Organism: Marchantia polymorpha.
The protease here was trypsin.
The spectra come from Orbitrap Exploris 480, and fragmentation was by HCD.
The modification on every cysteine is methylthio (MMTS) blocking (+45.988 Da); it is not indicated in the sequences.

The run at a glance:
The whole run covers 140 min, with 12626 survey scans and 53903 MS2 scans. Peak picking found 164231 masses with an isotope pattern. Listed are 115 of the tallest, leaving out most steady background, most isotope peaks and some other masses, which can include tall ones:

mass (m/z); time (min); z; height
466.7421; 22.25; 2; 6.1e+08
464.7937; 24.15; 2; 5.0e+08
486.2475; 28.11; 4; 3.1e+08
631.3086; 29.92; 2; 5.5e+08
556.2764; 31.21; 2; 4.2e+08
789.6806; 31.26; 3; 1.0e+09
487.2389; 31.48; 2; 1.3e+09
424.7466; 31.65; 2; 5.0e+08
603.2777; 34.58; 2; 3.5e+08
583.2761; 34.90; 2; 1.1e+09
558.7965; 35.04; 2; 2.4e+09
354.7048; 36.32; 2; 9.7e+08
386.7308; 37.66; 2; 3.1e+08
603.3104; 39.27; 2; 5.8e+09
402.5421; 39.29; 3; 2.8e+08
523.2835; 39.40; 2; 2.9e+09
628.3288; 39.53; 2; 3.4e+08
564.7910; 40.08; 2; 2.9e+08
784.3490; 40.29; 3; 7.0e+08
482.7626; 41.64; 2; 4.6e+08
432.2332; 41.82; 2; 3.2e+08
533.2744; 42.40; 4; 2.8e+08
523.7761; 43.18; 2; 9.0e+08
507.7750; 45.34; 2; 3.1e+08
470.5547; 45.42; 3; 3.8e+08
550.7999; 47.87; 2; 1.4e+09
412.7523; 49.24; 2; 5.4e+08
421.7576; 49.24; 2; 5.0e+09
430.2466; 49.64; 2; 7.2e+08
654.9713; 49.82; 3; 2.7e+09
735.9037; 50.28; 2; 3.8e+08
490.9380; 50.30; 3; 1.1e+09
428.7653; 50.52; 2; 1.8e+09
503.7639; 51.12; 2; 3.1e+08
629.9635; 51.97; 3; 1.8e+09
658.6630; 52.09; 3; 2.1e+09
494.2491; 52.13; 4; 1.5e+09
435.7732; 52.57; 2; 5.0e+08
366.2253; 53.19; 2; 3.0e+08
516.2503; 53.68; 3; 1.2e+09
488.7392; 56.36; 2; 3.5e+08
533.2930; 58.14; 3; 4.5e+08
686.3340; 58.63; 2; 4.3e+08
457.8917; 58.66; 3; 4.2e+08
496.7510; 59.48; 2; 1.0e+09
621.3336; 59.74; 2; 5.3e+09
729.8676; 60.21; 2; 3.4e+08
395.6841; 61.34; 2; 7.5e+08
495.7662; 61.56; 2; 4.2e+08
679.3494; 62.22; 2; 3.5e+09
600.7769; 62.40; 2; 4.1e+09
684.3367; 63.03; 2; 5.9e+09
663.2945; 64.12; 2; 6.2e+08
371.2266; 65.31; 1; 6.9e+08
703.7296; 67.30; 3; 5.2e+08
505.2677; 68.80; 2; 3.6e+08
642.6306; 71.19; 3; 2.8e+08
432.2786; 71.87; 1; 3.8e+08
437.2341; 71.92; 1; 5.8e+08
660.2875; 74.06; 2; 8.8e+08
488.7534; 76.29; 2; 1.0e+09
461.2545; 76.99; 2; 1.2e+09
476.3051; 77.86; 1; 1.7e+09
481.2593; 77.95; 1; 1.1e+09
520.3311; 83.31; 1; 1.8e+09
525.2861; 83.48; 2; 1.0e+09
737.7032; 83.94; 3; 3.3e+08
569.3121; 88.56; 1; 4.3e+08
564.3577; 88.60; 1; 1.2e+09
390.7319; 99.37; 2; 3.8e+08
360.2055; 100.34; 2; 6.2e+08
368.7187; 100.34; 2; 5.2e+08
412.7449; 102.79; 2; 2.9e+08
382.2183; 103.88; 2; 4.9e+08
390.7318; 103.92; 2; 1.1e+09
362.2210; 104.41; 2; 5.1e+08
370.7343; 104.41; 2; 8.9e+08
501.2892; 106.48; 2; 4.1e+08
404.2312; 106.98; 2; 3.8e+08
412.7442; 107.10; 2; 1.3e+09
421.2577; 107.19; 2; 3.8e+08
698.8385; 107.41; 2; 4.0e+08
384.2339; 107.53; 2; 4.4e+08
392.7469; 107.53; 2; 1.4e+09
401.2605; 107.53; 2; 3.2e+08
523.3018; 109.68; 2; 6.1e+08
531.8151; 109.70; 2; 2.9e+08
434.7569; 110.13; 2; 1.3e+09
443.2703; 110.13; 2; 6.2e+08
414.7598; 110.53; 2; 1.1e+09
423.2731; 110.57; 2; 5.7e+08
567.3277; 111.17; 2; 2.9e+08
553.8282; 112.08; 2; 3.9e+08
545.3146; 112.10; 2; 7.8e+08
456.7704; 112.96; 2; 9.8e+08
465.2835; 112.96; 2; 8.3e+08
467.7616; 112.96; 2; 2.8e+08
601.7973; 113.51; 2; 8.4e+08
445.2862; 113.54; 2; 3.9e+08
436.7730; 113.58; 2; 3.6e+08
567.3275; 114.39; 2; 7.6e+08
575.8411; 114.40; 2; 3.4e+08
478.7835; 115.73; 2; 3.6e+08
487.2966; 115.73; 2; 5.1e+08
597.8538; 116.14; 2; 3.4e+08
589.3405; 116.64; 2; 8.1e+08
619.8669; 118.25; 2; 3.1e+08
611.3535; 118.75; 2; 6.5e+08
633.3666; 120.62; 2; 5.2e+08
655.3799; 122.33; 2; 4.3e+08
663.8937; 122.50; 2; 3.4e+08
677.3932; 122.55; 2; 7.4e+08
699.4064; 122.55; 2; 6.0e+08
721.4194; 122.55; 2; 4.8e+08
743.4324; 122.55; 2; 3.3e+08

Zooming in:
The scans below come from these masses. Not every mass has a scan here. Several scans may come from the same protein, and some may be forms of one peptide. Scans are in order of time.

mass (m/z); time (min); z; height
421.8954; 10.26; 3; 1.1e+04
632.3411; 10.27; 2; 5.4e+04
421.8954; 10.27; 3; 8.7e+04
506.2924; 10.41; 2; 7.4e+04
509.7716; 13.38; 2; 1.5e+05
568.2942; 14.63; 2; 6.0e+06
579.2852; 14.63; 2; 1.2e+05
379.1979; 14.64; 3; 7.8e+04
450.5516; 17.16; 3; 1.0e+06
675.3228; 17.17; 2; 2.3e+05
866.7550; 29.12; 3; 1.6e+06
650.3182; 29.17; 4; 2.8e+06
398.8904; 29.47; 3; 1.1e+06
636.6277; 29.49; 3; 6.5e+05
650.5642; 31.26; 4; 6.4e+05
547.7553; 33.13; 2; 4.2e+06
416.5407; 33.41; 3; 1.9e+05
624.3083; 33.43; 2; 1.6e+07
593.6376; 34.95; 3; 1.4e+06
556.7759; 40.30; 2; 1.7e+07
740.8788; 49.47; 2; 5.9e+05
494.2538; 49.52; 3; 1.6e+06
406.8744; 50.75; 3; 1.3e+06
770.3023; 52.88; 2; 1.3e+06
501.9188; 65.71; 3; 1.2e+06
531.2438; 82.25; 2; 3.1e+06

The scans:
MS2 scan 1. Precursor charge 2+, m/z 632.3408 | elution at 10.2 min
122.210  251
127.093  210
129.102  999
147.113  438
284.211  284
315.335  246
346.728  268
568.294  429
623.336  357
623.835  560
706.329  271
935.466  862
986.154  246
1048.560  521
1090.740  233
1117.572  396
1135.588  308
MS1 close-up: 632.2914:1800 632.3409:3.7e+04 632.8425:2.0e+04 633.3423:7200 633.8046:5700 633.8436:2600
First choice: KSITKEEETAK, almost certain
Source protein: RRM domain-containing protein (AXG93_412s1230, A0A176VMV3)
Labelled peaks:
m/z 129.102: y1-H2O
m/z 935.466: y8
m/z 623.835: precursor-NH3²⁺
m/z 1048.560: y9
m/z 147.113: y1
m/z 568.294: y10²⁺
m/z 1117.572: b10
m/z 623.336: precursor-H2O²⁺
m/z 1135.588: y10
m/z 706.329: y6

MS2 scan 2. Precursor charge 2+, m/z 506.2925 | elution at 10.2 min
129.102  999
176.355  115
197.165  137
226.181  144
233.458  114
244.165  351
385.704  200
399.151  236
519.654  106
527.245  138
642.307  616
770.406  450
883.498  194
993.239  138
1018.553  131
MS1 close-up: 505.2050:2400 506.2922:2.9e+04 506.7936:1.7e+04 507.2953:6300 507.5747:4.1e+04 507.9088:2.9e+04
First choice: KIKPDGEPK, almost certain
Source protein: RRM domain-containing protein (AXG93_412s1230, A0A176VMV3)
Labelled peaks:
m/z 129.102: y1-H2O
m/z 642.307: y6
m/z 770.406: y7
m/z 244.165: y2
m/z 399.151: internal PDGE
m/z 385.704: y7²⁺
m/z 883.498: y8
m/z 527.245: y5-H2O

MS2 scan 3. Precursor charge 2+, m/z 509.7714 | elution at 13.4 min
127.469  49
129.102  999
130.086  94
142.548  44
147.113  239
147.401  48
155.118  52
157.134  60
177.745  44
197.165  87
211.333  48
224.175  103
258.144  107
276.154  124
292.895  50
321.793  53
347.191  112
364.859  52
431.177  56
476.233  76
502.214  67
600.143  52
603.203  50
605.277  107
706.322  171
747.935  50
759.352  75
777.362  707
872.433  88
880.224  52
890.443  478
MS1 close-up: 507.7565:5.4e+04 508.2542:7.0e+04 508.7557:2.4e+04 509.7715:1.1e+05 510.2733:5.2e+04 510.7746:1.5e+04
First choice: KLATEEAEK, almost certain
Source protein: RRM domain-containing protein (AXG93_412s1230, A0A176VMV3)
Labelled peaks:
m/z 129.102: y1-H2O
m/z 777.362: y7
m/z 890.443: y8
m/z 147.113: y1
m/z 706.322: y6
m/z 276.154: y2
m/z 347.191: y3
m/z 605.277: y5
m/z 258.144: y2-H2O
m/z 224.175: b2-H2O
m/z 130.086: y1-NH3
m/z 872.433: b8
m/z 476.233: y4
m/z 759.352: y7-H2O
m/z 431.177: internal ATEE

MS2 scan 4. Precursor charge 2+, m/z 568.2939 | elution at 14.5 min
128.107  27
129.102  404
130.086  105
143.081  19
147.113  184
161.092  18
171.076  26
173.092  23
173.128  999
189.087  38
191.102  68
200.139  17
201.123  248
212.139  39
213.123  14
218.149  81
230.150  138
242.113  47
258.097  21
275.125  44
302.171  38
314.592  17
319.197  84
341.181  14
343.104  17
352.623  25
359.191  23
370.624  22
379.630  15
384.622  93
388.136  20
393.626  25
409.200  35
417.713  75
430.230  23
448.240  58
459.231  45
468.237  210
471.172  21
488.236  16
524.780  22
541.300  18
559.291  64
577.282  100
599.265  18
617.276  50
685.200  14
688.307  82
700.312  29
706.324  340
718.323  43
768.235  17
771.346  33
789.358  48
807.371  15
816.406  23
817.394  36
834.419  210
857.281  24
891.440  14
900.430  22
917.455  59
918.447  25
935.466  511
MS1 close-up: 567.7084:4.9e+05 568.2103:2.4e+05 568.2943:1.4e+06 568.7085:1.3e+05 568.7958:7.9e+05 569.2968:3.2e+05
Relative to scan 1, this peptide measures about 128.09 Da lighter. Recurring here: scan 1's y1, y6 and y8.
First choice: SITKEEETAK, almost certain
Source protein: RRM domain-containing protein (AXG93_412s1230, A0A176VMV3)
Labelled peaks:
m/z 173.128: a2
m/z 935.466: y8
m/z 129.102: y1-H2O
m/z 706.324: y6
m/z 201.123: b2
m/z 468.237: y8²⁺
m/z 834.419: y7
m/z 147.113: y1
m/z 230.150: internal TK
m/z 130.086: y1-NH3
m/z 577.282: y5
m/z 319.197: y3
m/z 688.307: y6-H2O
m/z 218.149: y2
m/z 417.713: y7²⁺
m/z 559.291: precursor-H2O²⁺
m/z 917.455: y8-H2O
m/z 448.240: y4
m/z 459.231: y8-H2O²⁺
m/z 212.139: internal TK-H2O
m/z 302.171: b3
m/z 817.394: b7
m/z 409.200: b7²⁺
m/z 918.447: b8
m/z 359.191: internal TKE
m/z 173.092: internal TA
m/z 430.230: y4-H2O
m/z 816.406: y7-H2O
m/z 524.780: y9²⁺
m/z 900.430: b8-H2O
m/z 388.136: internal EEE
m/z 541.300: b5-H2O
m/z 200.139: y2-H2O
m/z 488.236: internal TKEE
m/z 341.181: internal TKE-H2O

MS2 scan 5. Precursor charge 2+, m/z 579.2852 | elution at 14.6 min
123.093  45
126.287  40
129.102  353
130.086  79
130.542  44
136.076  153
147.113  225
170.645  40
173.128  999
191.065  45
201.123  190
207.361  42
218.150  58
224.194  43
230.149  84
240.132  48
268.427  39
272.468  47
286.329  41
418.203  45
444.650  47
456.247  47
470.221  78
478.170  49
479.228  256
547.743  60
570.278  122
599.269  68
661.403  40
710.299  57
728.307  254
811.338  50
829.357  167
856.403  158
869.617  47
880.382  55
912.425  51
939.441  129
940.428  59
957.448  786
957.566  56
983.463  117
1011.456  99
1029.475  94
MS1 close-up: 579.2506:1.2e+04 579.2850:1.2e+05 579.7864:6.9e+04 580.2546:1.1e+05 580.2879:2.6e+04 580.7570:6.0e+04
Compared with scan 4, this peptide measures about 21.98 Da heavier. Recurring here: scan 4's b2, y1 and y2. Shifted by that mass: scan 4's b8 to 940.428, y4 to 470.221, y5 to 599.269, y6 to 728.307, y7 to 856.403.
First choice: SITKEEETAK and a sodium ion in place of a proton (+21.982 Da), position not fixed by the fragments, highly likely
Source protein: RRM domain-containing protein (AXG93_412s1230, A0A176VMV3)
Labelled peaks:
m/z 173.128: a2
m/z 957.448: y8
m/z 129.102: y1-H2O
m/z 479.228: y8²⁺
m/z 728.307: y6
m/z 147.113: y1
m/z 201.123: b2
m/z 856.403: y7
m/z 939.441: y8-H2O
m/z 570.278: precursor-H2O²⁺
m/z 983.463: a9
m/z 1011.456: b9
m/z 230.149: internal TK
m/z 130.086: y1-NH3
m/z 470.221: y4
m/z 599.269: y5
m/z 940.428: b8
m/z 218.150: y2
m/z 710.299: y6-H2O
m/z 912.425: a8

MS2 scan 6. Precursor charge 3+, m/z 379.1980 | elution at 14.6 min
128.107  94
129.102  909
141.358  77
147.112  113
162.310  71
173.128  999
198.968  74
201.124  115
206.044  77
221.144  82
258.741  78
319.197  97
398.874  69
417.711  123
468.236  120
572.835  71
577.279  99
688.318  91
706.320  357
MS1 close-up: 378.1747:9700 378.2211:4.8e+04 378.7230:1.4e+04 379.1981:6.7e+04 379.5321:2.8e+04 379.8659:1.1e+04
Same neutral mass as scan 4, in a different charge state and at about the same time. Shared peaks include scan 4's b2, y1, y3, y5, y6, y7²⁺ and y8²⁺.
First choice: SITKEEETAK, almost certain
Source protein: RRM domain-containing protein (AXG93_412s1230, A0A176VMV3)
Labelled peaks:
m/z 173.128: a2
m/z 129.102: y1-H2O
m/z 706.320: y6
m/z 417.711: y7²⁺
m/z 468.236: y8²⁺
m/z 201.124: b2
m/z 147.112: y1
m/z 577.279: y5
m/z 319.197: y3
m/z 688.318: y6-H2O

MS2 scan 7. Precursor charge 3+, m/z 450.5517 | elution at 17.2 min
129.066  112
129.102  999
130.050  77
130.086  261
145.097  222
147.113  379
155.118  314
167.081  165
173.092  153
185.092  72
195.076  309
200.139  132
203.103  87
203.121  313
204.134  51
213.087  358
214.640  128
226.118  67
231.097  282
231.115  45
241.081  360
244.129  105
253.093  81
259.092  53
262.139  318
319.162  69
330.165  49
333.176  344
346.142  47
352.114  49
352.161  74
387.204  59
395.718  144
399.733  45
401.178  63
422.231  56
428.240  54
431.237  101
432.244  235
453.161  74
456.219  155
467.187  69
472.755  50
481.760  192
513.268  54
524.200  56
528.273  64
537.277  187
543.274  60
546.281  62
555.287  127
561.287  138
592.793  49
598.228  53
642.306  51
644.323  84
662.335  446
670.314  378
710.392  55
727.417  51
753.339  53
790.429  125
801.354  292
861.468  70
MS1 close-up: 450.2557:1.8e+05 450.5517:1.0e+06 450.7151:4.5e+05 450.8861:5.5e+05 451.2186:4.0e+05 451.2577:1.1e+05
First choice: EEETAKTEVADK, almost certain
Source protein: RRM domain-containing protein (AXG93_412s1230, A0A176VMV3)
Labelled peaks:
m/z 129.102: y1-H2O
m/z 662.335: y6
m/z 147.113: y1
m/z 241.081: b2-H2O
m/z 333.176: y3
m/z 262.139: y2
m/z 231.097: a2
m/z 130.086: y1-NH3
m/z 432.244: y4
m/z 145.097: internal TA-CO
m/z 481.760: y9²⁺
m/z 537.277: y10-H2O²⁺
m/z 173.092: internal TA
m/z 395.718: y7²⁺
m/z 561.287: y5
m/z 200.139: internal AK
m/z 790.429: y7
m/z 244.129: y2-H2O
m/z 431.237: y8²⁺
m/z 644.323: y6-H2O
m/z 861.468: y8
m/z 546.281: y10²⁺
m/z 543.274: y5-H2O
m/z 387.204: y7-NH3²⁺
m/z 422.231: y8-H2O²⁺
m/z 259.092: b2
m/z 472.755: y9-H2O²⁺
m/z 330.165: internal TEV
Likely also present: VMDVHDGK, 2+, precursor 450.72. Ions: y2 204.134, b2 231.115, y3 319.162, b3 346.142, y4 456.219, y5 555.287, y6 670.314, y7 801.354

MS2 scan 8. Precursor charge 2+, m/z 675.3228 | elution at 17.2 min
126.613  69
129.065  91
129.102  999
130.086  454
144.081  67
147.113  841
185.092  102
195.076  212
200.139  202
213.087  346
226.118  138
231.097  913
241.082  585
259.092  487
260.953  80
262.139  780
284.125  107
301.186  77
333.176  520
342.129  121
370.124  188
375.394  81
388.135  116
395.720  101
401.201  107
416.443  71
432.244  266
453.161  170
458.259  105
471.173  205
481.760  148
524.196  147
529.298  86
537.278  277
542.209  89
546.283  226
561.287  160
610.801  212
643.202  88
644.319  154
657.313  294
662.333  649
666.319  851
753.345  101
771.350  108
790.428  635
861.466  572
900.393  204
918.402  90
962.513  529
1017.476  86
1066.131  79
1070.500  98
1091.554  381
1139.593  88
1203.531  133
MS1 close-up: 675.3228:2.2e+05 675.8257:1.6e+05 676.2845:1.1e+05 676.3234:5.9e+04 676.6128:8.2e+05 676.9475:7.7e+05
The same neutral mass as scan 7, in a different charge state and at about the same time. Recurring here: scan 7's y4, y5, y6, y7, y7²⁺, y8, y9²⁺ and y10²⁺.
First choice: EEETAKTEVADK, almost certain
Source protein: RRM domain-containing protein (AXG93_412s1230, A0A176VMV3)
Labelled peaks:
m/z 129.102: y1-H2O
m/z 231.097: a2
m/z 666.319: precursor-H2O²⁺
m/z 147.113: y1
m/z 262.139: y2
m/z 662.333: y6
m/z 790.428: y7
m/z 241.082: b2-H2O
m/z 861.466: y8
m/z 962.513: y9
m/z 333.176: y3
m/z 259.092: b2
m/z 130.086: y1-NH3
m/z 1091.554: y10
m/z 537.278: y10-H2O²⁺
m/z 432.244: y4
m/z 546.283: y10²⁺
m/z 610.801: y11²⁺
m/z 471.173: b4-H2O
m/z 900.393: b8-H2O
m/z 200.139: internal AK
m/z 370.124: b3-H2O
m/z 561.287: y5
m/z 644.319: y6-H2O
m/z 481.760: y9²⁺
m/z 1203.531: b11
m/z 388.135: b3
m/z 771.350: b7-H2O
m/z 401.201: internal TEVA
m/z 458.259: internal KTEV
m/z 395.720: y7²⁺
m/z 1070.500: b10-H2O
m/z 918.402: b8
m/z 542.209: b5-H2O
m/z 1017.476: b9
m/z 301.186: internal TAK

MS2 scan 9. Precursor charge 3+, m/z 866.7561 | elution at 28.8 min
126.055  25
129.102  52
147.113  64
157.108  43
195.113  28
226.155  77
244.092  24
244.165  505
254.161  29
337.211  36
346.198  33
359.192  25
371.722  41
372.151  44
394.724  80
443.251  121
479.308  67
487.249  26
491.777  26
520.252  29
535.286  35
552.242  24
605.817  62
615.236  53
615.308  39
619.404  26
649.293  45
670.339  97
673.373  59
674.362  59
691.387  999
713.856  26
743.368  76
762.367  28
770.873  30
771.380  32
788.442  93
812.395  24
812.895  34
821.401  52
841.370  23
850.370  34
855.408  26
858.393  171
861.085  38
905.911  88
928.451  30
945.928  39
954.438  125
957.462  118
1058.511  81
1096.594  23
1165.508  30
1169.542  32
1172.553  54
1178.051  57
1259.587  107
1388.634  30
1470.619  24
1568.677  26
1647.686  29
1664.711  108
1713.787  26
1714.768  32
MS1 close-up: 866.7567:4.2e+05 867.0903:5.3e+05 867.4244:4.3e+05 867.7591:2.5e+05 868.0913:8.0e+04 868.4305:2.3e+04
First choice: RPPKPDPPPNNESNTVDQQQDPK, almost certain
Source protein: RRM domain-containing protein (AXG93_412s1230, A0A176VMV3)
Labelled peaks:
m/z 691.387: b6
m/z 244.165: y2
m/z 858.393: y7
m/z 954.438: y17²⁺
m/z 443.251: b8²⁺
m/z 957.462: y8
m/z 1259.587: y11
m/z 670.339: b12²⁺
m/z 788.442: b7
m/z 905.911: y16²⁺
m/z 1058.511: y9
m/z 394.724: b7²⁺
m/z 226.155: y2-H2O
m/z 743.368: y6
m/z 479.308: b4
m/z 147.113: y1
m/z 605.817: b11²⁺
m/z 674.362: b6-NH3
m/z 673.373: b6-H2O
m/z 1178.051: b21²⁺
m/z 1172.553: y10
m/z 129.102: y1-H2O
m/z 821.401: b15²⁺
m/z 649.293: internal PPPNNE
m/z 372.151: internal DQQ
m/z 945.928: y17-NH3²⁺
m/z 615.308: y5
m/z 861.085: precursor-NH3³⁺
m/z 535.286: internal PPKPD
m/z 812.895: b15-NH3²⁺
m/z 346.198: b6²⁺
m/z 771.380: b14²⁺ 13C
m/z 1169.542: b21-NH3²⁺
m/z 1388.634: y12
m/z 928.451: b17²⁺
m/z 770.873: b14²⁺
m/z 520.252: internal PPPNN
m/z 254.161: b2
m/z 762.367: b14-NH3²⁺
m/z 195.113: internal PP
m/z 487.249: y4
m/z 491.777: b9²⁺
m/z 713.856: b13²⁺
m/z 359.192: y3
m/z 812.395: b15-H2O²⁺
m/z 244.092: internal NE
m/z 552.242: internal PPNNE
m/z 841.370: y7-NH3
m/z 1096.594: b10

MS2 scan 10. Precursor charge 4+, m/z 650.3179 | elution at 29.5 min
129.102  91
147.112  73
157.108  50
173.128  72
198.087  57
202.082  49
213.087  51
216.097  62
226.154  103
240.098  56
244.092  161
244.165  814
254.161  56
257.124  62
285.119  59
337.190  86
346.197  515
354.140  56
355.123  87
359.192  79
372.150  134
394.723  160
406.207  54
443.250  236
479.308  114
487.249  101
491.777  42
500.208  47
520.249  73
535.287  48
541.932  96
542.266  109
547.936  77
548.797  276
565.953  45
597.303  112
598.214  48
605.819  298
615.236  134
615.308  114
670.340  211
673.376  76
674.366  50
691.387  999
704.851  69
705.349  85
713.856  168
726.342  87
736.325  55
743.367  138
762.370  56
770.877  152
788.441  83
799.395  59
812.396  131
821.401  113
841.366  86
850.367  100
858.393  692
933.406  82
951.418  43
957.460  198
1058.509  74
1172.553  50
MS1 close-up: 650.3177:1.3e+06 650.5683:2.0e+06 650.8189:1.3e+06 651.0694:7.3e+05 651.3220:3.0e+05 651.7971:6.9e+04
Same neutral mass as scan 9, in a different charge state. Recurring here: scan 9's y3, y4, y5, y6, y7, y8, y9 and y10.
First choice: RPPKPDPPPNNESNTVDQQQDPK, almost certain
Source protein: RRM domain-containing protein (AXG93_412s1230, A0A176VMV3)
Labelled peaks:
m/z 691.387: b6
m/z 244.165: y2
m/z 858.393: y7
m/z 346.197: b6²⁺
m/z 605.819: b11²⁺
m/z 548.797: b10²⁺
m/z 443.250: b8²⁺
m/z 670.340: b12²⁺
m/z 957.460: y8
m/z 713.856: b13²⁺
m/z 244.092: internal NE
m/z 394.723: b7²⁺
m/z 770.877: b14²⁺
m/z 743.367: y6
m/z 372.150: internal DQQ
m/z 812.396: b15-H2O²⁺
m/z 615.308: y5
m/z 479.308: b4
m/z 821.401: b15²⁺
m/z 597.303: y5-H2O
m/z 226.154: y2-H2O
m/z 487.249: y4
m/z 129.102: y1-H2O
m/z 726.342: y6-NH3
m/z 337.190: b6-H2O²⁺
m/z 841.366: y7-NH3
m/z 705.349: b13-NH3²⁺
m/z 788.441: b7
m/z 359.192: y3
m/z 547.936: b15³⁺
m/z 673.376: b6-H2O
m/z 1058.509: y9
m/z 147.112: y1
m/z 520.249: internal PPPNN
m/z 704.851: b13-H2O²⁺
m/z 216.097: internal NT
m/z 257.124: internal QQ
m/z 198.087: internal NT-H2O
m/z 254.161: b2
m/z 762.370: b14-NH3²⁺
m/z 406.207: internal PPPN
m/z 213.087: internal PD
m/z 1172.553: y10
m/z 674.366: b6-NH3
m/z 202.082: internal SN
m/z 535.287: internal PPKPD
m/z 500.208: internal DQQQ
m/z 491.777: b9²⁺

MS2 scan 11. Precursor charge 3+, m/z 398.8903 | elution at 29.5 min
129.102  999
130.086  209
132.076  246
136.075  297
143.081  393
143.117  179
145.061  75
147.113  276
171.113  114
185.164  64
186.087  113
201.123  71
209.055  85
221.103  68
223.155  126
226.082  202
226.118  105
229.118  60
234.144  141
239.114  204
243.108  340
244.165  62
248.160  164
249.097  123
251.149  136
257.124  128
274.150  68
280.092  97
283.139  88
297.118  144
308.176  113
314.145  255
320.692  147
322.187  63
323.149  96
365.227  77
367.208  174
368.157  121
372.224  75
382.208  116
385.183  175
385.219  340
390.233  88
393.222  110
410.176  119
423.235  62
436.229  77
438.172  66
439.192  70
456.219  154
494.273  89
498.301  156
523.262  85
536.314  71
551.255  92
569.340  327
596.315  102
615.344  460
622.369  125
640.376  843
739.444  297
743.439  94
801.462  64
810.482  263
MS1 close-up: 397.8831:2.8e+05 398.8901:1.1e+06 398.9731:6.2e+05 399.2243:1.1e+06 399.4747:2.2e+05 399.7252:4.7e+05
First choice: AANQAVAALHTK, almost certain
Source protein: RRM domain-containing protein (AXG93_412s1230, A0A176VMV3)
Labelled peaks:
m/z 129.102: y1-H2O
m/z 640.376: y6
m/z 143.081: b2
m/z 243.108: internal NQ
m/z 385.219: y3
m/z 569.340: y5
m/z 739.444: y7
m/z 147.113: y1
m/z 810.482: y8
m/z 314.145: internal ANQ
m/z 130.086: y1-NH3
m/z 239.114: b3-H2O
m/z 143.117: internal AV-CO
m/z 385.183: b4
m/z 367.208: y3-H2O
m/z 248.160: y2
m/z 498.301: y4
m/z 456.219: b5
m/z 320.692: y6²⁺
m/z 251.149: internal LH
m/z 257.124: b3
m/z 223.155: internal LH-CO
m/z 622.369: y6-H2O
m/z 368.157: b4-NH3
m/z 171.113: internal AV
m/z 186.087: internal AN
m/z 393.222: internal AALH
m/z 439.192: b5-NH3
m/z 322.187: internal ALH
m/z 423.235: internal ALHT
Likely also present: SGQHIVEVKPQGVSK, 4+, precursor 398.97. Ions: b2 145.061, y2 234.144, y4 390.233, b4 410.176, b5 523.262, y6 615.344, y7 743.439

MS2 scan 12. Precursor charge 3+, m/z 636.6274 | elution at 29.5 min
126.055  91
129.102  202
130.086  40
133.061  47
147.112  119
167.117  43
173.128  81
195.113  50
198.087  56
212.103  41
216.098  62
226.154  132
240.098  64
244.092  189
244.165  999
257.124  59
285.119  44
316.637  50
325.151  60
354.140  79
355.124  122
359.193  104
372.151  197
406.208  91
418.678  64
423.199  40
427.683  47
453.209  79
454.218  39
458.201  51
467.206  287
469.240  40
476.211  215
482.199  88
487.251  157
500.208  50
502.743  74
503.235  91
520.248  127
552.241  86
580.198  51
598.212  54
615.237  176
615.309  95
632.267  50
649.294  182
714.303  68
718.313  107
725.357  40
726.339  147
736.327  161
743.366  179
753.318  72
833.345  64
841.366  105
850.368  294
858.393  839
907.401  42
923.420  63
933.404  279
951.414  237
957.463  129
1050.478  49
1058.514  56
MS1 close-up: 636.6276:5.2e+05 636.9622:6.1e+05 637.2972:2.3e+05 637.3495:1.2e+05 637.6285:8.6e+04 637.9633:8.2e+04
Compared with scan 10, the neutral mass is about 690.38 Da lighter. Shared peaks include that scan's y2, y3, y4, y5, y6, y7, y8 and y9.
First choice: PPPNNESNTVDQQQDPK, almost certain
Source protein: RRM domain-containing protein (AXG93_412s1230, A0A176VMV3)
Labelled peaks:
m/z 244.165: y2
m/z 858.393: y7
m/z 850.368: b8
m/z 933.404: b9-H2O
m/z 951.414: b9
m/z 129.102: y1-H2O
m/z 372.151: internal DQQ
m/z 244.092: internal NE
m/z 649.294: b6
m/z 743.366: y6
m/z 736.327: b7
m/z 487.251: y4
m/z 726.339: y6-NH3
m/z 226.154: y2-H2O
m/z 957.463: y8
m/z 520.248: b5
m/z 147.112: y1
m/z 718.313: b7-H2O
m/z 841.366: y7-NH3
m/z 359.193: y3
m/z 615.309: y5
m/z 406.208: b4
m/z 552.241: internal PPNNE
m/z 833.345: b8-NH3
m/z 923.420: a9
m/z 216.098: internal NT
m/z 257.124: internal QQ
m/z 198.087: internal NT-H2O
m/z 1058.514: y9
m/z 500.208: internal DQQQ
m/z 632.267: b6-NH3
m/z 195.113: b2
m/z 1050.478: b10
m/z 167.117: a2
m/z 212.103: internal PN
m/z 469.240: y4-H2O
m/z 423.199: internal PPNN
m/z 130.086: y1-NH3
m/z 725.357: y6-H2O

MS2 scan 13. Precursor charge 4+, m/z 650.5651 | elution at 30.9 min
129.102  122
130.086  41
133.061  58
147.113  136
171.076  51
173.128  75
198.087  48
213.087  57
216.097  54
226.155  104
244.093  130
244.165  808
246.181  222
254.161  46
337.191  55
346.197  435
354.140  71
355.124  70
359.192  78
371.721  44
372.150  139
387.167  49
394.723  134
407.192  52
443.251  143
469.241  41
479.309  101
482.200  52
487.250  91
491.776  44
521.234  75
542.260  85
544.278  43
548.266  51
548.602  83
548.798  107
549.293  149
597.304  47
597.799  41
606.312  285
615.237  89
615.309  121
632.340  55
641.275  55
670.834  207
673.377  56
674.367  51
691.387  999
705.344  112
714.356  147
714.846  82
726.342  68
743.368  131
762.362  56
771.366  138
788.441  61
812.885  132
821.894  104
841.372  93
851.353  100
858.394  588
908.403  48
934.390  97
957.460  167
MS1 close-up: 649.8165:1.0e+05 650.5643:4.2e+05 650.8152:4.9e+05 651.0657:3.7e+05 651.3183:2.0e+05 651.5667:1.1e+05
Relative to scan 9, this peptide measures about 0.98 Da heavier. Recurring here: that scan's y1, y2, y3, y4, y5, y6, y7 and y8. Shifted by that mass, divided by the ion's charge: scan 9's b11²⁺ to 606.312, b12²⁺ to 670.834, b14²⁺ to 771.366, b15²⁺ to 821.894.
First choice: RPPKPDPPPNN(deam)ESNTVDQQQDPK, about even; RPPKPDPPPN(deam)NESNTVDQQQDPK, about even
The fragments leave the site open.
Source protein: RRM domain-containing protein (AXG93_412s1230, A0A176VMV3)
Labelled peaks (first sequence):
m/z 691.387: b6
m/z 244.165: y2
m/z 858.394: y7
m/z 346.197: b6²⁺
m/z 606.312: b11²⁺
m/z 670.834: b12²⁺
m/z 957.460: y8
m/z 443.251: b8²⁺
m/z 372.150: internal DQQ
m/z 771.366: b14²⁺
m/z 147.113: y1
m/z 394.723: b7²⁺
m/z 812.885: b15-H2O²⁺
m/z 743.368: y6
m/z 244.093: internal DQ
m/z 129.102: y1-H2O
m/z 615.309: y5
m/z 705.344: b13-H2O²⁺
m/z 548.798: b10²⁺
m/z 226.155: y2-H2O
m/z 821.894: b15²⁺
m/z 479.309: b4
m/z 841.372: y7-NH3
m/z 487.250: y4
m/z 548.602: b15³⁺ 13C
m/z 359.192: y3
m/z 521.234: internal PPPNN(deam)
m/z 726.342: y6-NH3
m/z 788.441: b7
m/z 213.087: internal PD
m/z 762.362: b14-H2O²⁺
m/z 673.377: b6-H2O
m/z 337.191: b6-H2O²⁺
m/z 632.340: internal PPKPDP
m/z 216.097: internal NT
m/z 407.192: internal PDPP
m/z 548.266: b15³⁺
m/z 674.367: b6-NH3
m/z 198.087: internal NT-H2O
m/z 597.304: y5-H2O
m/z 254.161: b2
m/z 491.776: b9²⁺
m/z 597.799: b11-NH3²⁺
m/z 130.086: y1-NH3
m/z 469.241: y4-H2O

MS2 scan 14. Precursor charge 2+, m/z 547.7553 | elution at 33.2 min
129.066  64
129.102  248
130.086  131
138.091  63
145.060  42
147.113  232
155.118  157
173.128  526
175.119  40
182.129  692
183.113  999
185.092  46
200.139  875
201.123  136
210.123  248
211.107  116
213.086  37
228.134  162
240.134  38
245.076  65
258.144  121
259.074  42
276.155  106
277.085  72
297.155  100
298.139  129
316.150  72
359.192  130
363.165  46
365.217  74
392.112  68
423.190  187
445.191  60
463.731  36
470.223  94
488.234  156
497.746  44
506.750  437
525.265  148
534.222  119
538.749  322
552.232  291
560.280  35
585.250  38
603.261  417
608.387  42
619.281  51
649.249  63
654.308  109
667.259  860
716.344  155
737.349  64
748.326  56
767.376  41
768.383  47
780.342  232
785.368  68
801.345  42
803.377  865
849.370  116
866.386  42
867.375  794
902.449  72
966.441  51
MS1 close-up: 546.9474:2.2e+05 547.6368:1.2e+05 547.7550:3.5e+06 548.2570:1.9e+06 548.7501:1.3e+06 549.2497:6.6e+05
First choice: QVSLDEM(ox)EK, almost certain
Source protein: RRM domain-containing protein (AXG93_412s1230, A0A176VMV3)
Labelled peaks:
m/z 183.113: internal SL-H2O
m/z 200.139: a2
m/z 803.377: y7-CH4SO
m/z 667.259: y5
m/z 867.375: y7
m/z 173.128: internal SL-CO
m/z 603.261: y5-CH4SO
m/z 538.749: precursor-H2O²⁺
m/z 552.232: y4
m/z 129.102: y1-H2O
m/z 210.123: b2-H2O
m/z 780.342: y6
m/z 147.113: y1
m/z 423.190: y3
m/z 228.134: b2
m/z 488.234: y4-CH4SO
m/z 716.344: y6-CH4SO
m/z 525.265: b5-H2O
m/z 201.123: internal SL
m/z 130.086: y1-NH3
m/z 359.192: y3-CH4SO
m/z 298.139: b3-NH3
m/z 258.144: y2-H2O
m/z 534.222: y4-H2O
m/z 211.107: b2-NH3
m/z 849.370: y7-H2O
m/z 654.308: b6-H2O
m/z 276.155: y2
m/z 297.155: b3-H2O
m/z 277.085: internal EM(ox)
m/z 316.150: internal SLD
m/z 902.449: y8-CH4SO
m/z 392.112: internal DEM(ox)
m/z 245.076: internal DE
m/z 649.249: y5-H2O
m/z 445.191: internal SLDE
m/z 966.441: y8
m/z 801.345: b7-H2O
m/z 259.074: internal EM(ox)-H2O

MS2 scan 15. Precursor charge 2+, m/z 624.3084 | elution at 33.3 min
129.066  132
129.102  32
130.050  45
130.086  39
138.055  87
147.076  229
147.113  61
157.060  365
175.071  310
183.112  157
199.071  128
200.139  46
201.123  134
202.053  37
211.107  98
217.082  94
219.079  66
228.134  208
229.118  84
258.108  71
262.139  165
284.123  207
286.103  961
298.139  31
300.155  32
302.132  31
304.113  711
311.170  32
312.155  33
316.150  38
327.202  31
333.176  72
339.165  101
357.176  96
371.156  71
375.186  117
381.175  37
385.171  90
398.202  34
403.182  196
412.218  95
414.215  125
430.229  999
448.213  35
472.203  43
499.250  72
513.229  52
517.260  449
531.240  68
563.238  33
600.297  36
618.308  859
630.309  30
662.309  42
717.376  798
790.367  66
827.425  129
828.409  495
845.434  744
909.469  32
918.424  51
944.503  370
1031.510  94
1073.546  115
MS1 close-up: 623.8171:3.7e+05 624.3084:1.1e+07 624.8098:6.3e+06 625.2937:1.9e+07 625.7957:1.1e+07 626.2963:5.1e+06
First choice: SSEVQVTSPADK, almost certain
Source protein: RRM domain-containing protein (AXG93_412s1230, A0A176VMV3)
Labelled peaks:
m/z 430.229: y4
m/z 286.103: b3-H2O
m/z 618.308: y6
m/z 717.376: y7
m/z 845.434: y8
m/z 304.113: b3
m/z 828.409: y8-NH3
m/z 517.260: y5
m/z 944.503: y9
m/z 157.060: b2-H2O
m/z 175.071: b2
m/z 147.076: a2
m/z 228.134: internal VQ
m/z 284.123: internal PAD
m/z 403.182: b4
m/z 262.139: y2
m/z 183.112: internal VT-H2O
m/z 201.123: internal VT
m/z 827.425: y8-H2O
m/z 199.071: internal SE-H2O
m/z 414.215: y8-H2O²⁺
m/z 375.186: a4
m/z 1073.546: y10
m/z 339.165: internal EVQ-H2O
m/z 211.107: internal EV-H2O
m/z 357.176: internal EVQ
m/z 412.218: y4-H2O
m/z 217.082: internal SE
m/z 385.171: b4-H2O
m/z 229.118: internal EV
m/z 499.250: y5-H2O
m/z 333.176: y3
m/z 371.156: internal SPAD
m/z 531.240: b5
m/z 147.113: y1
m/z 513.229: b5-H2O
m/z 200.139: internal VQ-CO
m/z 130.086: y1-NH3
m/z 316.150: y3-NH3
m/z 600.297: y6-H2O
m/z 129.102: y1-H2O
m/z 327.202: internal VQV
m/z 630.309: b6
Likely also present: AM(ox)LQQVDEGSR, 2+, precursor 625.29. Ions: b2 219.079, y4 448.213, y5 563.238, y6 662.309, y7 790.367, y8 918.424, y9 1031.510

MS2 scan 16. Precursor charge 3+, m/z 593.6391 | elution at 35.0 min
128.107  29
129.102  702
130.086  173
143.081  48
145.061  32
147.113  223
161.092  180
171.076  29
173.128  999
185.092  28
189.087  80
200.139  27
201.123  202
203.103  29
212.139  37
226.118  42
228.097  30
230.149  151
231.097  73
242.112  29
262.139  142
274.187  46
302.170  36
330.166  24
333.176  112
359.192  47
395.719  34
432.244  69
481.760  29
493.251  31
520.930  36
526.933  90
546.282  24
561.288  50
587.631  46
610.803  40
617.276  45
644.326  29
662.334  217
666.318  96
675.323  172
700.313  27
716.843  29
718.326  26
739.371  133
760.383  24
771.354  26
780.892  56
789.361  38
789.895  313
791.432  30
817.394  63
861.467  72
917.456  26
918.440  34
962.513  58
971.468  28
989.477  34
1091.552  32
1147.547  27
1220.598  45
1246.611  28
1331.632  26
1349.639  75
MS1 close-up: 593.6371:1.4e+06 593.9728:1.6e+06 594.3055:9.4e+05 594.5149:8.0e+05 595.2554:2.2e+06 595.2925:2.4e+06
Against scan 7, the neutral mass is about 429.26 Da heavier. Shared peaks include that scan's y3, y4, y5, y6, y7²⁺, y8, y9²⁺ and y10²⁺.
First choice: SITKEEETAKTEVADK, almost certain
Source protein: RRM domain-containing protein (AXG93_412s1230, A0A176VMV3)
Labelled peaks:
m/z 173.128: a2
m/z 129.102: y1-H2O
m/z 789.895: y14²⁺
m/z 147.113: y1
m/z 662.334: y6
m/z 201.123: b2
m/z 130.086: y1-NH3
m/z 675.323: y12²⁺
m/z 230.149: internal TK
m/z 262.139: y2
m/z 739.371: y13²⁺
m/z 333.176: y3
m/z 666.318: y12-H2O²⁺
m/z 526.933: y14³⁺
m/z 1349.639: y12
m/z 231.097: internal ET
m/z 861.467: y8
m/z 432.244: y4
m/z 817.394: b7
m/z 962.513: y9
m/z 780.892: y14-H2O²⁺
m/z 561.288: y5
m/z 359.192: internal TKE
m/z 587.631: precursor-H2O³⁺
m/z 1220.598: y11
m/z 610.803: y11²⁺
m/z 212.139: internal TK-H2O
m/z 302.170: b3
m/z 918.440: b8
m/z 395.719: y7²⁺
m/z 989.477: b9
m/z 1091.552: y10
m/z 493.251: y13³⁺
m/z 481.760: y9²⁺
m/z 644.326: y6-H2O
m/z 203.103: internal ET-CO
m/z 971.468: b9-H2O
m/z 200.139: internal AK
m/z 1331.632: y12-H2O
m/z 546.282: y10²⁺
m/z 330.166: internal TEV

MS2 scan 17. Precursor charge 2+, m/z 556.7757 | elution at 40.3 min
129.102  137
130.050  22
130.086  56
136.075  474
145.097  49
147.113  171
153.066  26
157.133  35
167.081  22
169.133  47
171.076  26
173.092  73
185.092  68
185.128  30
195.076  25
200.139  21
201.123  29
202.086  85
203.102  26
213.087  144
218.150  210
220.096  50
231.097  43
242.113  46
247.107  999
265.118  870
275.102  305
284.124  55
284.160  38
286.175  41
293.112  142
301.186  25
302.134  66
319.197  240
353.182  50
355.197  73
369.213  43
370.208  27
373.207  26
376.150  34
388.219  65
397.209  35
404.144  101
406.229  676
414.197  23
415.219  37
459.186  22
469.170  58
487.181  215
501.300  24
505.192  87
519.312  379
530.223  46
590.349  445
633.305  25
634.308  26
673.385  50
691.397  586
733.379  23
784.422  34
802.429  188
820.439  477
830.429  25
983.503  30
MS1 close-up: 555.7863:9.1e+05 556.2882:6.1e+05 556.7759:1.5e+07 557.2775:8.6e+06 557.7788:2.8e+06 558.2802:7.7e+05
First choice: EYETAISTAK, almost certain
Source protein: RRM domain-containing protein (AXG93_412s1230, A0A176VMV3)
Labelled peaks:
m/z 265.118: a2
m/z 406.229: y4
m/z 691.397: y7
m/z 820.439: y8
m/z 136.075: imm Y
m/z 590.349: y6
m/z 519.312: y5
m/z 275.102: b2-H2O
m/z 319.197: y3
m/z 218.150: y2
m/z 802.429: y8-H2O
m/z 147.113: y1
m/z 213.087: internal ET-H2O
m/z 293.112: b2
m/z 129.102: y1-H2O
m/z 404.144: b3-H2O
m/z 505.192: b4-H2O
m/z 173.092: internal TA
m/z 302.134: internal ETA
m/z 388.219: y4-H2O
m/z 130.086: y1-NH3
m/z 284.124: internal ETA-H2O
m/z 673.385: y7-H2O
m/z 145.097: internal TA-CO
m/z 231.097: internal ET
m/z 286.175: internal TAI
m/z 415.219: internal ETAI
m/z 157.133: internal AI-CO
m/z 983.503: y9
m/z 185.128: internal AI
m/z 201.123: y2-NH3
m/z 373.207: internal TAIS
m/z 203.102: internal ET-CO
m/z 301.186: y3-H2O
m/z 501.300: y5-H2O
m/z 200.139: y2-H2O

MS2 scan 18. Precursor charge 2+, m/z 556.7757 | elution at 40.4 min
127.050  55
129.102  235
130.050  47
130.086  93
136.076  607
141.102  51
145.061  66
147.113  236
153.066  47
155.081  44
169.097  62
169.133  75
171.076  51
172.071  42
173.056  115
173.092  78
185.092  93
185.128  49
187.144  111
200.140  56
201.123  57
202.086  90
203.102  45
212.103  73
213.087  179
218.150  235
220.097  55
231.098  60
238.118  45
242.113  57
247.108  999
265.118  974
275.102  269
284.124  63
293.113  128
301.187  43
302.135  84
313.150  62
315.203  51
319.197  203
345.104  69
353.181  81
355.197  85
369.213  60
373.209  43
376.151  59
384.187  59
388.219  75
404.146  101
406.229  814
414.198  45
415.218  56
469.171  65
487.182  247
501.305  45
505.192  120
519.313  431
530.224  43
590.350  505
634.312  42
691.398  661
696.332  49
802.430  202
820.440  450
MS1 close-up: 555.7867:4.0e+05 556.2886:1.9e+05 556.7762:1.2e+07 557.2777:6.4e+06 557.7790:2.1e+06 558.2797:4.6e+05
The same precursor as scan 17 and at about the same time. The peaks in common include that scan's y1, y2, y3, y4, y5, y6, y7 and y8.
First choice: EYETAISTAK, almost certain
Source protein: RRM domain-containing protein (AXG93_412s1230, A0A176VMV3)
Labelled peaks:
m/z 265.118: a2
m/z 406.229: y4
m/z 691.398: y7
m/z 136.076: imm Y
m/z 590.350: y6
m/z 820.440: y8
m/z 519.313: y5
m/z 275.102: b2-H2O
m/z 147.113: y1
m/z 129.102: y1-H2O
m/z 218.150: y2
m/z 319.197: y3
m/z 802.430: y8-H2O
m/z 213.087: internal ET-H2O
m/z 293.113: b2
m/z 505.192: b4-H2O
m/z 404.146: b3-H2O
m/z 130.086: y1-NH3
m/z 302.135: internal ETA
m/z 173.092: internal TA
m/z 388.219: y4-H2O
m/z 284.124: internal ETA-H2O
m/z 231.098: internal ET
m/z 201.123: y2-NH3
m/z 200.140: y2-H2O
m/z 415.218: internal ETAI
m/z 185.128: internal AI
m/z 203.102: internal ET-CO
m/z 501.305: y5-H2O
m/z 155.081: internal TA-H2O
m/z 301.187: y3-H2O
m/z 373.209: internal TAIS

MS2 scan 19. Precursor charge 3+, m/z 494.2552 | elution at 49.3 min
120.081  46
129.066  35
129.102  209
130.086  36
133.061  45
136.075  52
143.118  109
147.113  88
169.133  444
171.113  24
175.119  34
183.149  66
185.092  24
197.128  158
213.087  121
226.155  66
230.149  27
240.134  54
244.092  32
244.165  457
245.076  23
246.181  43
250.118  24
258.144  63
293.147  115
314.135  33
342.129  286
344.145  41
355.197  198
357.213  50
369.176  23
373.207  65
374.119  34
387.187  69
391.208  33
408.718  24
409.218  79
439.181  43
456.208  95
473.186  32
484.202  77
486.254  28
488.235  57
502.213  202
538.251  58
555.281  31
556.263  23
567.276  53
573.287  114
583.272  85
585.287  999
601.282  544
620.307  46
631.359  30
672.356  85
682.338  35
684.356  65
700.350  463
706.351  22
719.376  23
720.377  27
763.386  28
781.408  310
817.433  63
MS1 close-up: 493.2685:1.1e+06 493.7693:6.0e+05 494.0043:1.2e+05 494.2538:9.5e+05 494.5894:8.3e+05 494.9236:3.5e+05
First choice: KEEDVVPVPDEPK, almost certain
Source protein: RRM domain-containing protein (AXG93_412s1230, A0A176VMV3)
Labelled peaks:
m/z 585.287: y5
m/z 601.282: b5
m/z 700.350: b6
m/z 244.165: y2
m/z 169.133: internal VP-CO
m/z 781.408: y7
m/z 342.129: internal PDE
m/z 129.102: y1-H2O
m/z 502.213: b4
m/z 355.197: y3-H2O
m/z 197.128: internal VP
m/z 213.087: internal PD
m/z 293.147: y5²⁺
m/z 573.287: a5
m/z 147.113: y1
m/z 672.356: a6
m/z 583.272: b5-H2O
m/z 484.202: b4-H2O
m/z 387.187: b3
m/z 226.155: y2-H2O
m/z 373.207: y3
m/z 684.356: y6
m/z 258.144: b2
m/z 538.251: internal PVPDE
m/z 488.235: y4
m/z 240.134: b2-H2O
m/z 567.276: y5-H2O
m/z 439.181: internal PDEP
m/z 344.145: internal EDV
m/z 130.086: y1-NH3
m/z 682.338: b6-H2O
m/z 374.119: internal EED
m/z 391.208: y7²⁺
m/z 473.186: internal EEDV
m/z 230.149: a2
m/z 185.092: b3-H2O²⁺
m/z 369.176: b3-H2O
m/z 245.076: internal ED

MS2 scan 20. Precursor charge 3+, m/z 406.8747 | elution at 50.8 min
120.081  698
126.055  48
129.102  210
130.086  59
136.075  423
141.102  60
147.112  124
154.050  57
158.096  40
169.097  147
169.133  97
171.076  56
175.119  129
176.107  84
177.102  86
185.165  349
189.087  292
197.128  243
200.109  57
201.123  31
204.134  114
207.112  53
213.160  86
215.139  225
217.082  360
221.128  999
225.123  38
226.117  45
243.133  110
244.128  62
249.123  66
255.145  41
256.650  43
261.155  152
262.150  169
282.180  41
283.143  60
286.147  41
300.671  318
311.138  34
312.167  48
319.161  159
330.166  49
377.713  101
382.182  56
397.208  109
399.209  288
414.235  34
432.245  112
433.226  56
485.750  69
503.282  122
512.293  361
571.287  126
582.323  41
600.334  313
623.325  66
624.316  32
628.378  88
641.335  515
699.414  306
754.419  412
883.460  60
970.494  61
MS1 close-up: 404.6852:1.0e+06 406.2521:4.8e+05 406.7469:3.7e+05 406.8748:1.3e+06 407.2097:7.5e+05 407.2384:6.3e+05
First choice: TFSEIELHSR, almost certain
Source protein: RRM domain-containing protein (AXG93_412s1230, A0A176VMV3)
Labelled peaks:
m/z 221.128: a2
m/z 120.081: imm F
m/z 641.335: y5
m/z 754.419: y6
m/z 512.293: y4
m/z 217.082: internal SE
m/z 189.087: internal SE-CO
m/z 399.209: y3
m/z 215.139: internal EI-CO
m/z 262.150: y2
m/z 175.119: y1
m/z 243.133: internal EI
m/z 377.713: y6²⁺
m/z 485.750: y8²⁺
m/z 623.325: y5-H2O
m/z 249.123: b2
m/z 970.494: y8
m/z 883.460: y7
m/z 200.109: y3²⁺
m/z 382.182: y3-NH3
m/z 433.226: y7-H2O²⁺
m/z 330.166: internal SEI
m/z 312.167: y5-H2O²⁺
m/z 256.650: y4²⁺
m/z 225.123: internal EI-H2O

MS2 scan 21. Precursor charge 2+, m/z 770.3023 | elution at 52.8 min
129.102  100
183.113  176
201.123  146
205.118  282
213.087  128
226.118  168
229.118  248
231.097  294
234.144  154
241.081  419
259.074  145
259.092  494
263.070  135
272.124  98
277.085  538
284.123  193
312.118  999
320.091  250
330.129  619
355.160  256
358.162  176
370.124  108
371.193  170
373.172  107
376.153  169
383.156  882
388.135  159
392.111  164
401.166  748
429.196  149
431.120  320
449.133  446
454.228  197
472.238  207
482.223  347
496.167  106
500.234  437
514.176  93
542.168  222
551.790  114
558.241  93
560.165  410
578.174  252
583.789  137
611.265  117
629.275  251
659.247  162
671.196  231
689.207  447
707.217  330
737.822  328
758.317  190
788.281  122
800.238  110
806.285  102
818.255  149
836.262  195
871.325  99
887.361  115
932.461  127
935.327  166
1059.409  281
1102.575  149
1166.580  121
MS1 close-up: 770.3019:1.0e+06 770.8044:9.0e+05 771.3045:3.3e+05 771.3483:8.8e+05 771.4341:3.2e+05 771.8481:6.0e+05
First choice: EEAAVEEEGDM(ox)EVS, almost certain
Source protein: RRM domain-containing protein (AXG93_412s1230, A0A176VMV3)
Labelled peaks:
m/z 312.118: b3-H2O
m/z 383.156: b4-H2O
m/z 401.166: b4
m/z 330.129: b3
m/z 277.085: internal M(ox)E
m/z 259.092: b2
m/z 449.133: internal EGDM(ox)
m/z 500.234: b5
m/z 241.081: b2-H2O
m/z 482.223: b5-H2O
m/z 231.097: a2
m/z 205.118: y2
m/z 1059.409: b10
m/z 629.275: b6
m/z 320.091: internal GDM(ox)
m/z 229.118: internal VE
m/z 472.238: a5
m/z 758.317: b7
m/z 358.162: internal VEE
m/z 371.193: internal EAAV
m/z 376.153: internal M(ox)EV
m/z 392.111: internal DM(ox)E
m/z 388.135: internal EEE
m/z 429.196: internal AVEE
m/z 201.123: internal VE-CO
m/z 259.074: internal M(ox)E-H2O
m/z 263.070: internal DM(ox)
m/z 611.265: b6-H2O
m/z 887.361: b8
m/z 370.124: internal EEE-H2O
m/z 373.172: a4
m/z 272.124: internal EAA

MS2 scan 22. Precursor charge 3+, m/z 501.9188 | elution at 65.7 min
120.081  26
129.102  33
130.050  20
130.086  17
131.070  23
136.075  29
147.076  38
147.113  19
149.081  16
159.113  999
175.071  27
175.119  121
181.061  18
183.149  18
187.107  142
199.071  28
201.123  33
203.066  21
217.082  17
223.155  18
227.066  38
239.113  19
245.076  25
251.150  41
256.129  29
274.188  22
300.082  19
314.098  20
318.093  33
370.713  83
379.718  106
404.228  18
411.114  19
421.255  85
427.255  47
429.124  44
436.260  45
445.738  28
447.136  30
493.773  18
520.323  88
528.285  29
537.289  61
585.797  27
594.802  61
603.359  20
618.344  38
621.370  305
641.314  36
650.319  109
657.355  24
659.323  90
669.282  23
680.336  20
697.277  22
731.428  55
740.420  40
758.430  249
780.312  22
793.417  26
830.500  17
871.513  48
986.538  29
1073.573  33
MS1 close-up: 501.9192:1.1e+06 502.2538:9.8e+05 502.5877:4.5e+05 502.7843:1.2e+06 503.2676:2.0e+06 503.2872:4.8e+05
First choice: SVEDSDLHTVFVR, almost certain
Source protein: RRM domain-containing protein (AXG93_412s1230, A0A176VMV3)
Labelled peaks:
m/z 159.113: a2
m/z 621.370: y5
m/z 758.430: y6
m/z 187.107: b2
m/z 175.119: y1
m/z 650.319: y11-H2O²⁺
m/z 379.718: y6²⁺
m/z 659.323: y11²⁺
m/z 520.323: y4
m/z 421.255: y3
m/z 370.713: y6-H2O²⁺
m/z 537.289: y9²⁺
m/z 594.802: y10²⁺
m/z 871.513: y7
m/z 427.255: y7-H2O²⁺
m/z 436.260: y7²⁺
m/z 251.150: internal LH
m/z 740.420: y6-H2O
m/z 227.066: internal ED-H2O
m/z 201.123: internal TV
m/z 318.093: internal DSD
m/z 1073.573: y9
m/z 447.136: internal EDSD
m/z 528.285: y9-H2O²⁺
m/z 986.538: y8
m/z 175.071: internal DS-CO
m/z 585.797: y10-H2O²⁺
m/z 120.081: imm F
m/z 245.076: internal ED
m/z 274.188: y2
m/z 203.066: internal DS
m/z 603.359: y5-H2O
m/z 300.082: internal DSD-H2O
m/z 239.113: internal HT
m/z 404.228: y3-NH3
m/z 493.773: y8²⁺
m/z 223.155: internal LH-CO
m/z 217.082: internal ED-CO

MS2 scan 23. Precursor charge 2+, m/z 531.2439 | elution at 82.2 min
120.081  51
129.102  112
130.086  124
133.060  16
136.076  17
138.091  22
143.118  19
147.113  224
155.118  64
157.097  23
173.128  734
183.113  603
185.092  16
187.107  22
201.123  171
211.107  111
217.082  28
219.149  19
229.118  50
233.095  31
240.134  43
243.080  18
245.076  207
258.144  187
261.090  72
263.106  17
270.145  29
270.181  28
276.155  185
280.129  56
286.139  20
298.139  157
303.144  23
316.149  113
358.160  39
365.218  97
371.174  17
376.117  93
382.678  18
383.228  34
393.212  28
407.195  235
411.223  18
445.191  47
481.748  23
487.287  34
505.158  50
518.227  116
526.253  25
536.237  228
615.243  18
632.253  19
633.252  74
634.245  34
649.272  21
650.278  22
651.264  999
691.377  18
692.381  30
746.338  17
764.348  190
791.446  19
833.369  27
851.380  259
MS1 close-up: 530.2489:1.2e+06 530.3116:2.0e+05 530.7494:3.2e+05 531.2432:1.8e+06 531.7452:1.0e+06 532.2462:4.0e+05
First choice: (pyro)-QVSLDEMEK, almost certain
Source protein: RRM domain-containing protein (AXG93_412s1230, A0A176VMV3)
Labelled peaks:
m/z 651.264: y5
m/z 173.128: internal SL-CO
m/z 183.113: a2
m/z 851.380: y7
m/z 407.195: y3
m/z 536.237: y4
m/z 147.113: y1
m/z 245.076: internal DE
m/z 764.348: y6
m/z 258.144: y2-H2O
m/z 276.155: y2
m/z 201.123: internal SL
m/z 298.139: b3
m/z 130.086: y1-NH3
m/z 518.227: y4-H2O
m/z 316.149: internal SLD
m/z 129.102: y1-H2O
m/z 211.107: b2
m/z 376.117: internal DEM
m/z 633.252: y5-H2O
m/z 261.090: internal EM
m/z 280.129: b3-H2O
m/z 229.118: internal LD
m/z 505.158: internal DEME
m/z 445.191: internal SLDE
m/z 358.160: internal LDE
m/z 383.228: a4
m/z 233.095: internal EM-CO
m/z 270.145: a3
m/z 217.082: internal DE-CO
m/z 393.212: b4-H2O
m/z 833.369: y7-H2O
m/z 526.253: b5
m/z 187.107: internal VS
m/z 243.080: internal EM-H2O
m/z 382.678: y6²⁺
m/z 411.223: b4
m/z 746.338: y6-H2O

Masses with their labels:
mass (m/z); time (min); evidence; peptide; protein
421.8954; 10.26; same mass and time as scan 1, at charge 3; KSITKEEETAK; RRM domain-containing protein (A0A176VMV3)
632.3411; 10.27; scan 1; KSITKEEETAK; RRM domain-containing protein (A0A176VMV3)
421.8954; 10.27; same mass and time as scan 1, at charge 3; KSITKEEETAK; RRM domain-containing protein (A0A176VMV3)
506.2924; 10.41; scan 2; KIKPDGEPK; RRM domain-containing protein (A0A176VMV3)
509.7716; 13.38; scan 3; KLATEEAEK; RRM domain-containing protein (A0A176VMV3)
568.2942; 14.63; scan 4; SITKEEETAK; RRM domain-containing protein (A0A176VMV3)
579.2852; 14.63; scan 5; SITKEEETAK, carrying a sodium ion in place of a proton (+21.982 Da) at an undetermined site; RRM domain-containing protein (A0A176VMV3)
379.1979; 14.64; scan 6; SITKEEETAK; RRM domain-containing protein (A0A176VMV3)
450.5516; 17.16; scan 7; EEETAKTEVADK; RRM domain-containing protein (A0A176VMV3)
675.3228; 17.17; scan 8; EEETAKTEVADK; RRM domain-containing protein (A0A176VMV3)
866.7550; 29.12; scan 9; RPPKPDPPPNNESNTVDQQQDPK; RRM domain-containing protein (A0A176VMV3)
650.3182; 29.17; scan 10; RPPKPDPPPNNESNTVDQQQDPK; RRM domain-containing protein (A0A176VMV3)
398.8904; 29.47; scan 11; AANQAVAALHTK; RRM domain-containing protein (A0A176VMV3)
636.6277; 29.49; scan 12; PPPNNESNTVDQQQDPK; RRM domain-containing protein (A0A176VMV3)
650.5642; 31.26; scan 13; RPPKPDPPPNN(deam)ESNTVDQQQDPK (site uncertain); RRM domain-containing protein (A0A176VMV3)
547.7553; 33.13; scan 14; QVSLDEM(ox)EK; RRM domain-containing protein (A0A176VMV3)
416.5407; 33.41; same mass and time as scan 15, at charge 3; SSEVQVTSPADK; RRM domain-containing protein (A0A176VMV3)
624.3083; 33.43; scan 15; SSEVQVTSPADK; RRM domain-containing protein (A0A176VMV3)
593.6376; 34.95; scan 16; SITKEEETAKTEVADK; RRM domain-containing protein (A0A176VMV3)
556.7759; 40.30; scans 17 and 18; EYETAISTAK; RRM domain-containing protein (A0A176VMV3)
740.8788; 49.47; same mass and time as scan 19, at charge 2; KEEDVVPVPDEPK; RRM domain-containing protein (A0A176VMV3)
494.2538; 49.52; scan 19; KEEDVVPVPDEPK; RRM domain-containing protein (A0A176VMV3)
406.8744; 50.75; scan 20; TFSEIELHSR; RRM domain-containing protein (A0A176VMV3)
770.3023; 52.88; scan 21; EEAAVEEEGDM(ox)EVS; RRM domain-containing protein (A0A176VMV3)
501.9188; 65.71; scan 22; SVEDSDLHTVFVR; RRM domain-containing protein (A0A176VMV3)
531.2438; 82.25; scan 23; (pyro)-QVSLDEMEK; RRM domain-containing protein (A0A176VMV3)

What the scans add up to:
- Scans 1, 2, 3, 4, 5, 6, 7, 8, 9, 10, 11, 12, 13, 14, 15, 16, 17, 18, 19, 20, 21, 22 and 23: 16 peptides of RRM domain-containing protein (AXG93_412s1230, A0A176VMV3). These scans cover residues 112-124, 205-227, 240-251, 261-269, 279-291, 366-375, 396-407, 509-518, 567-583, 593-606 and 616-633 of its 1242 residues.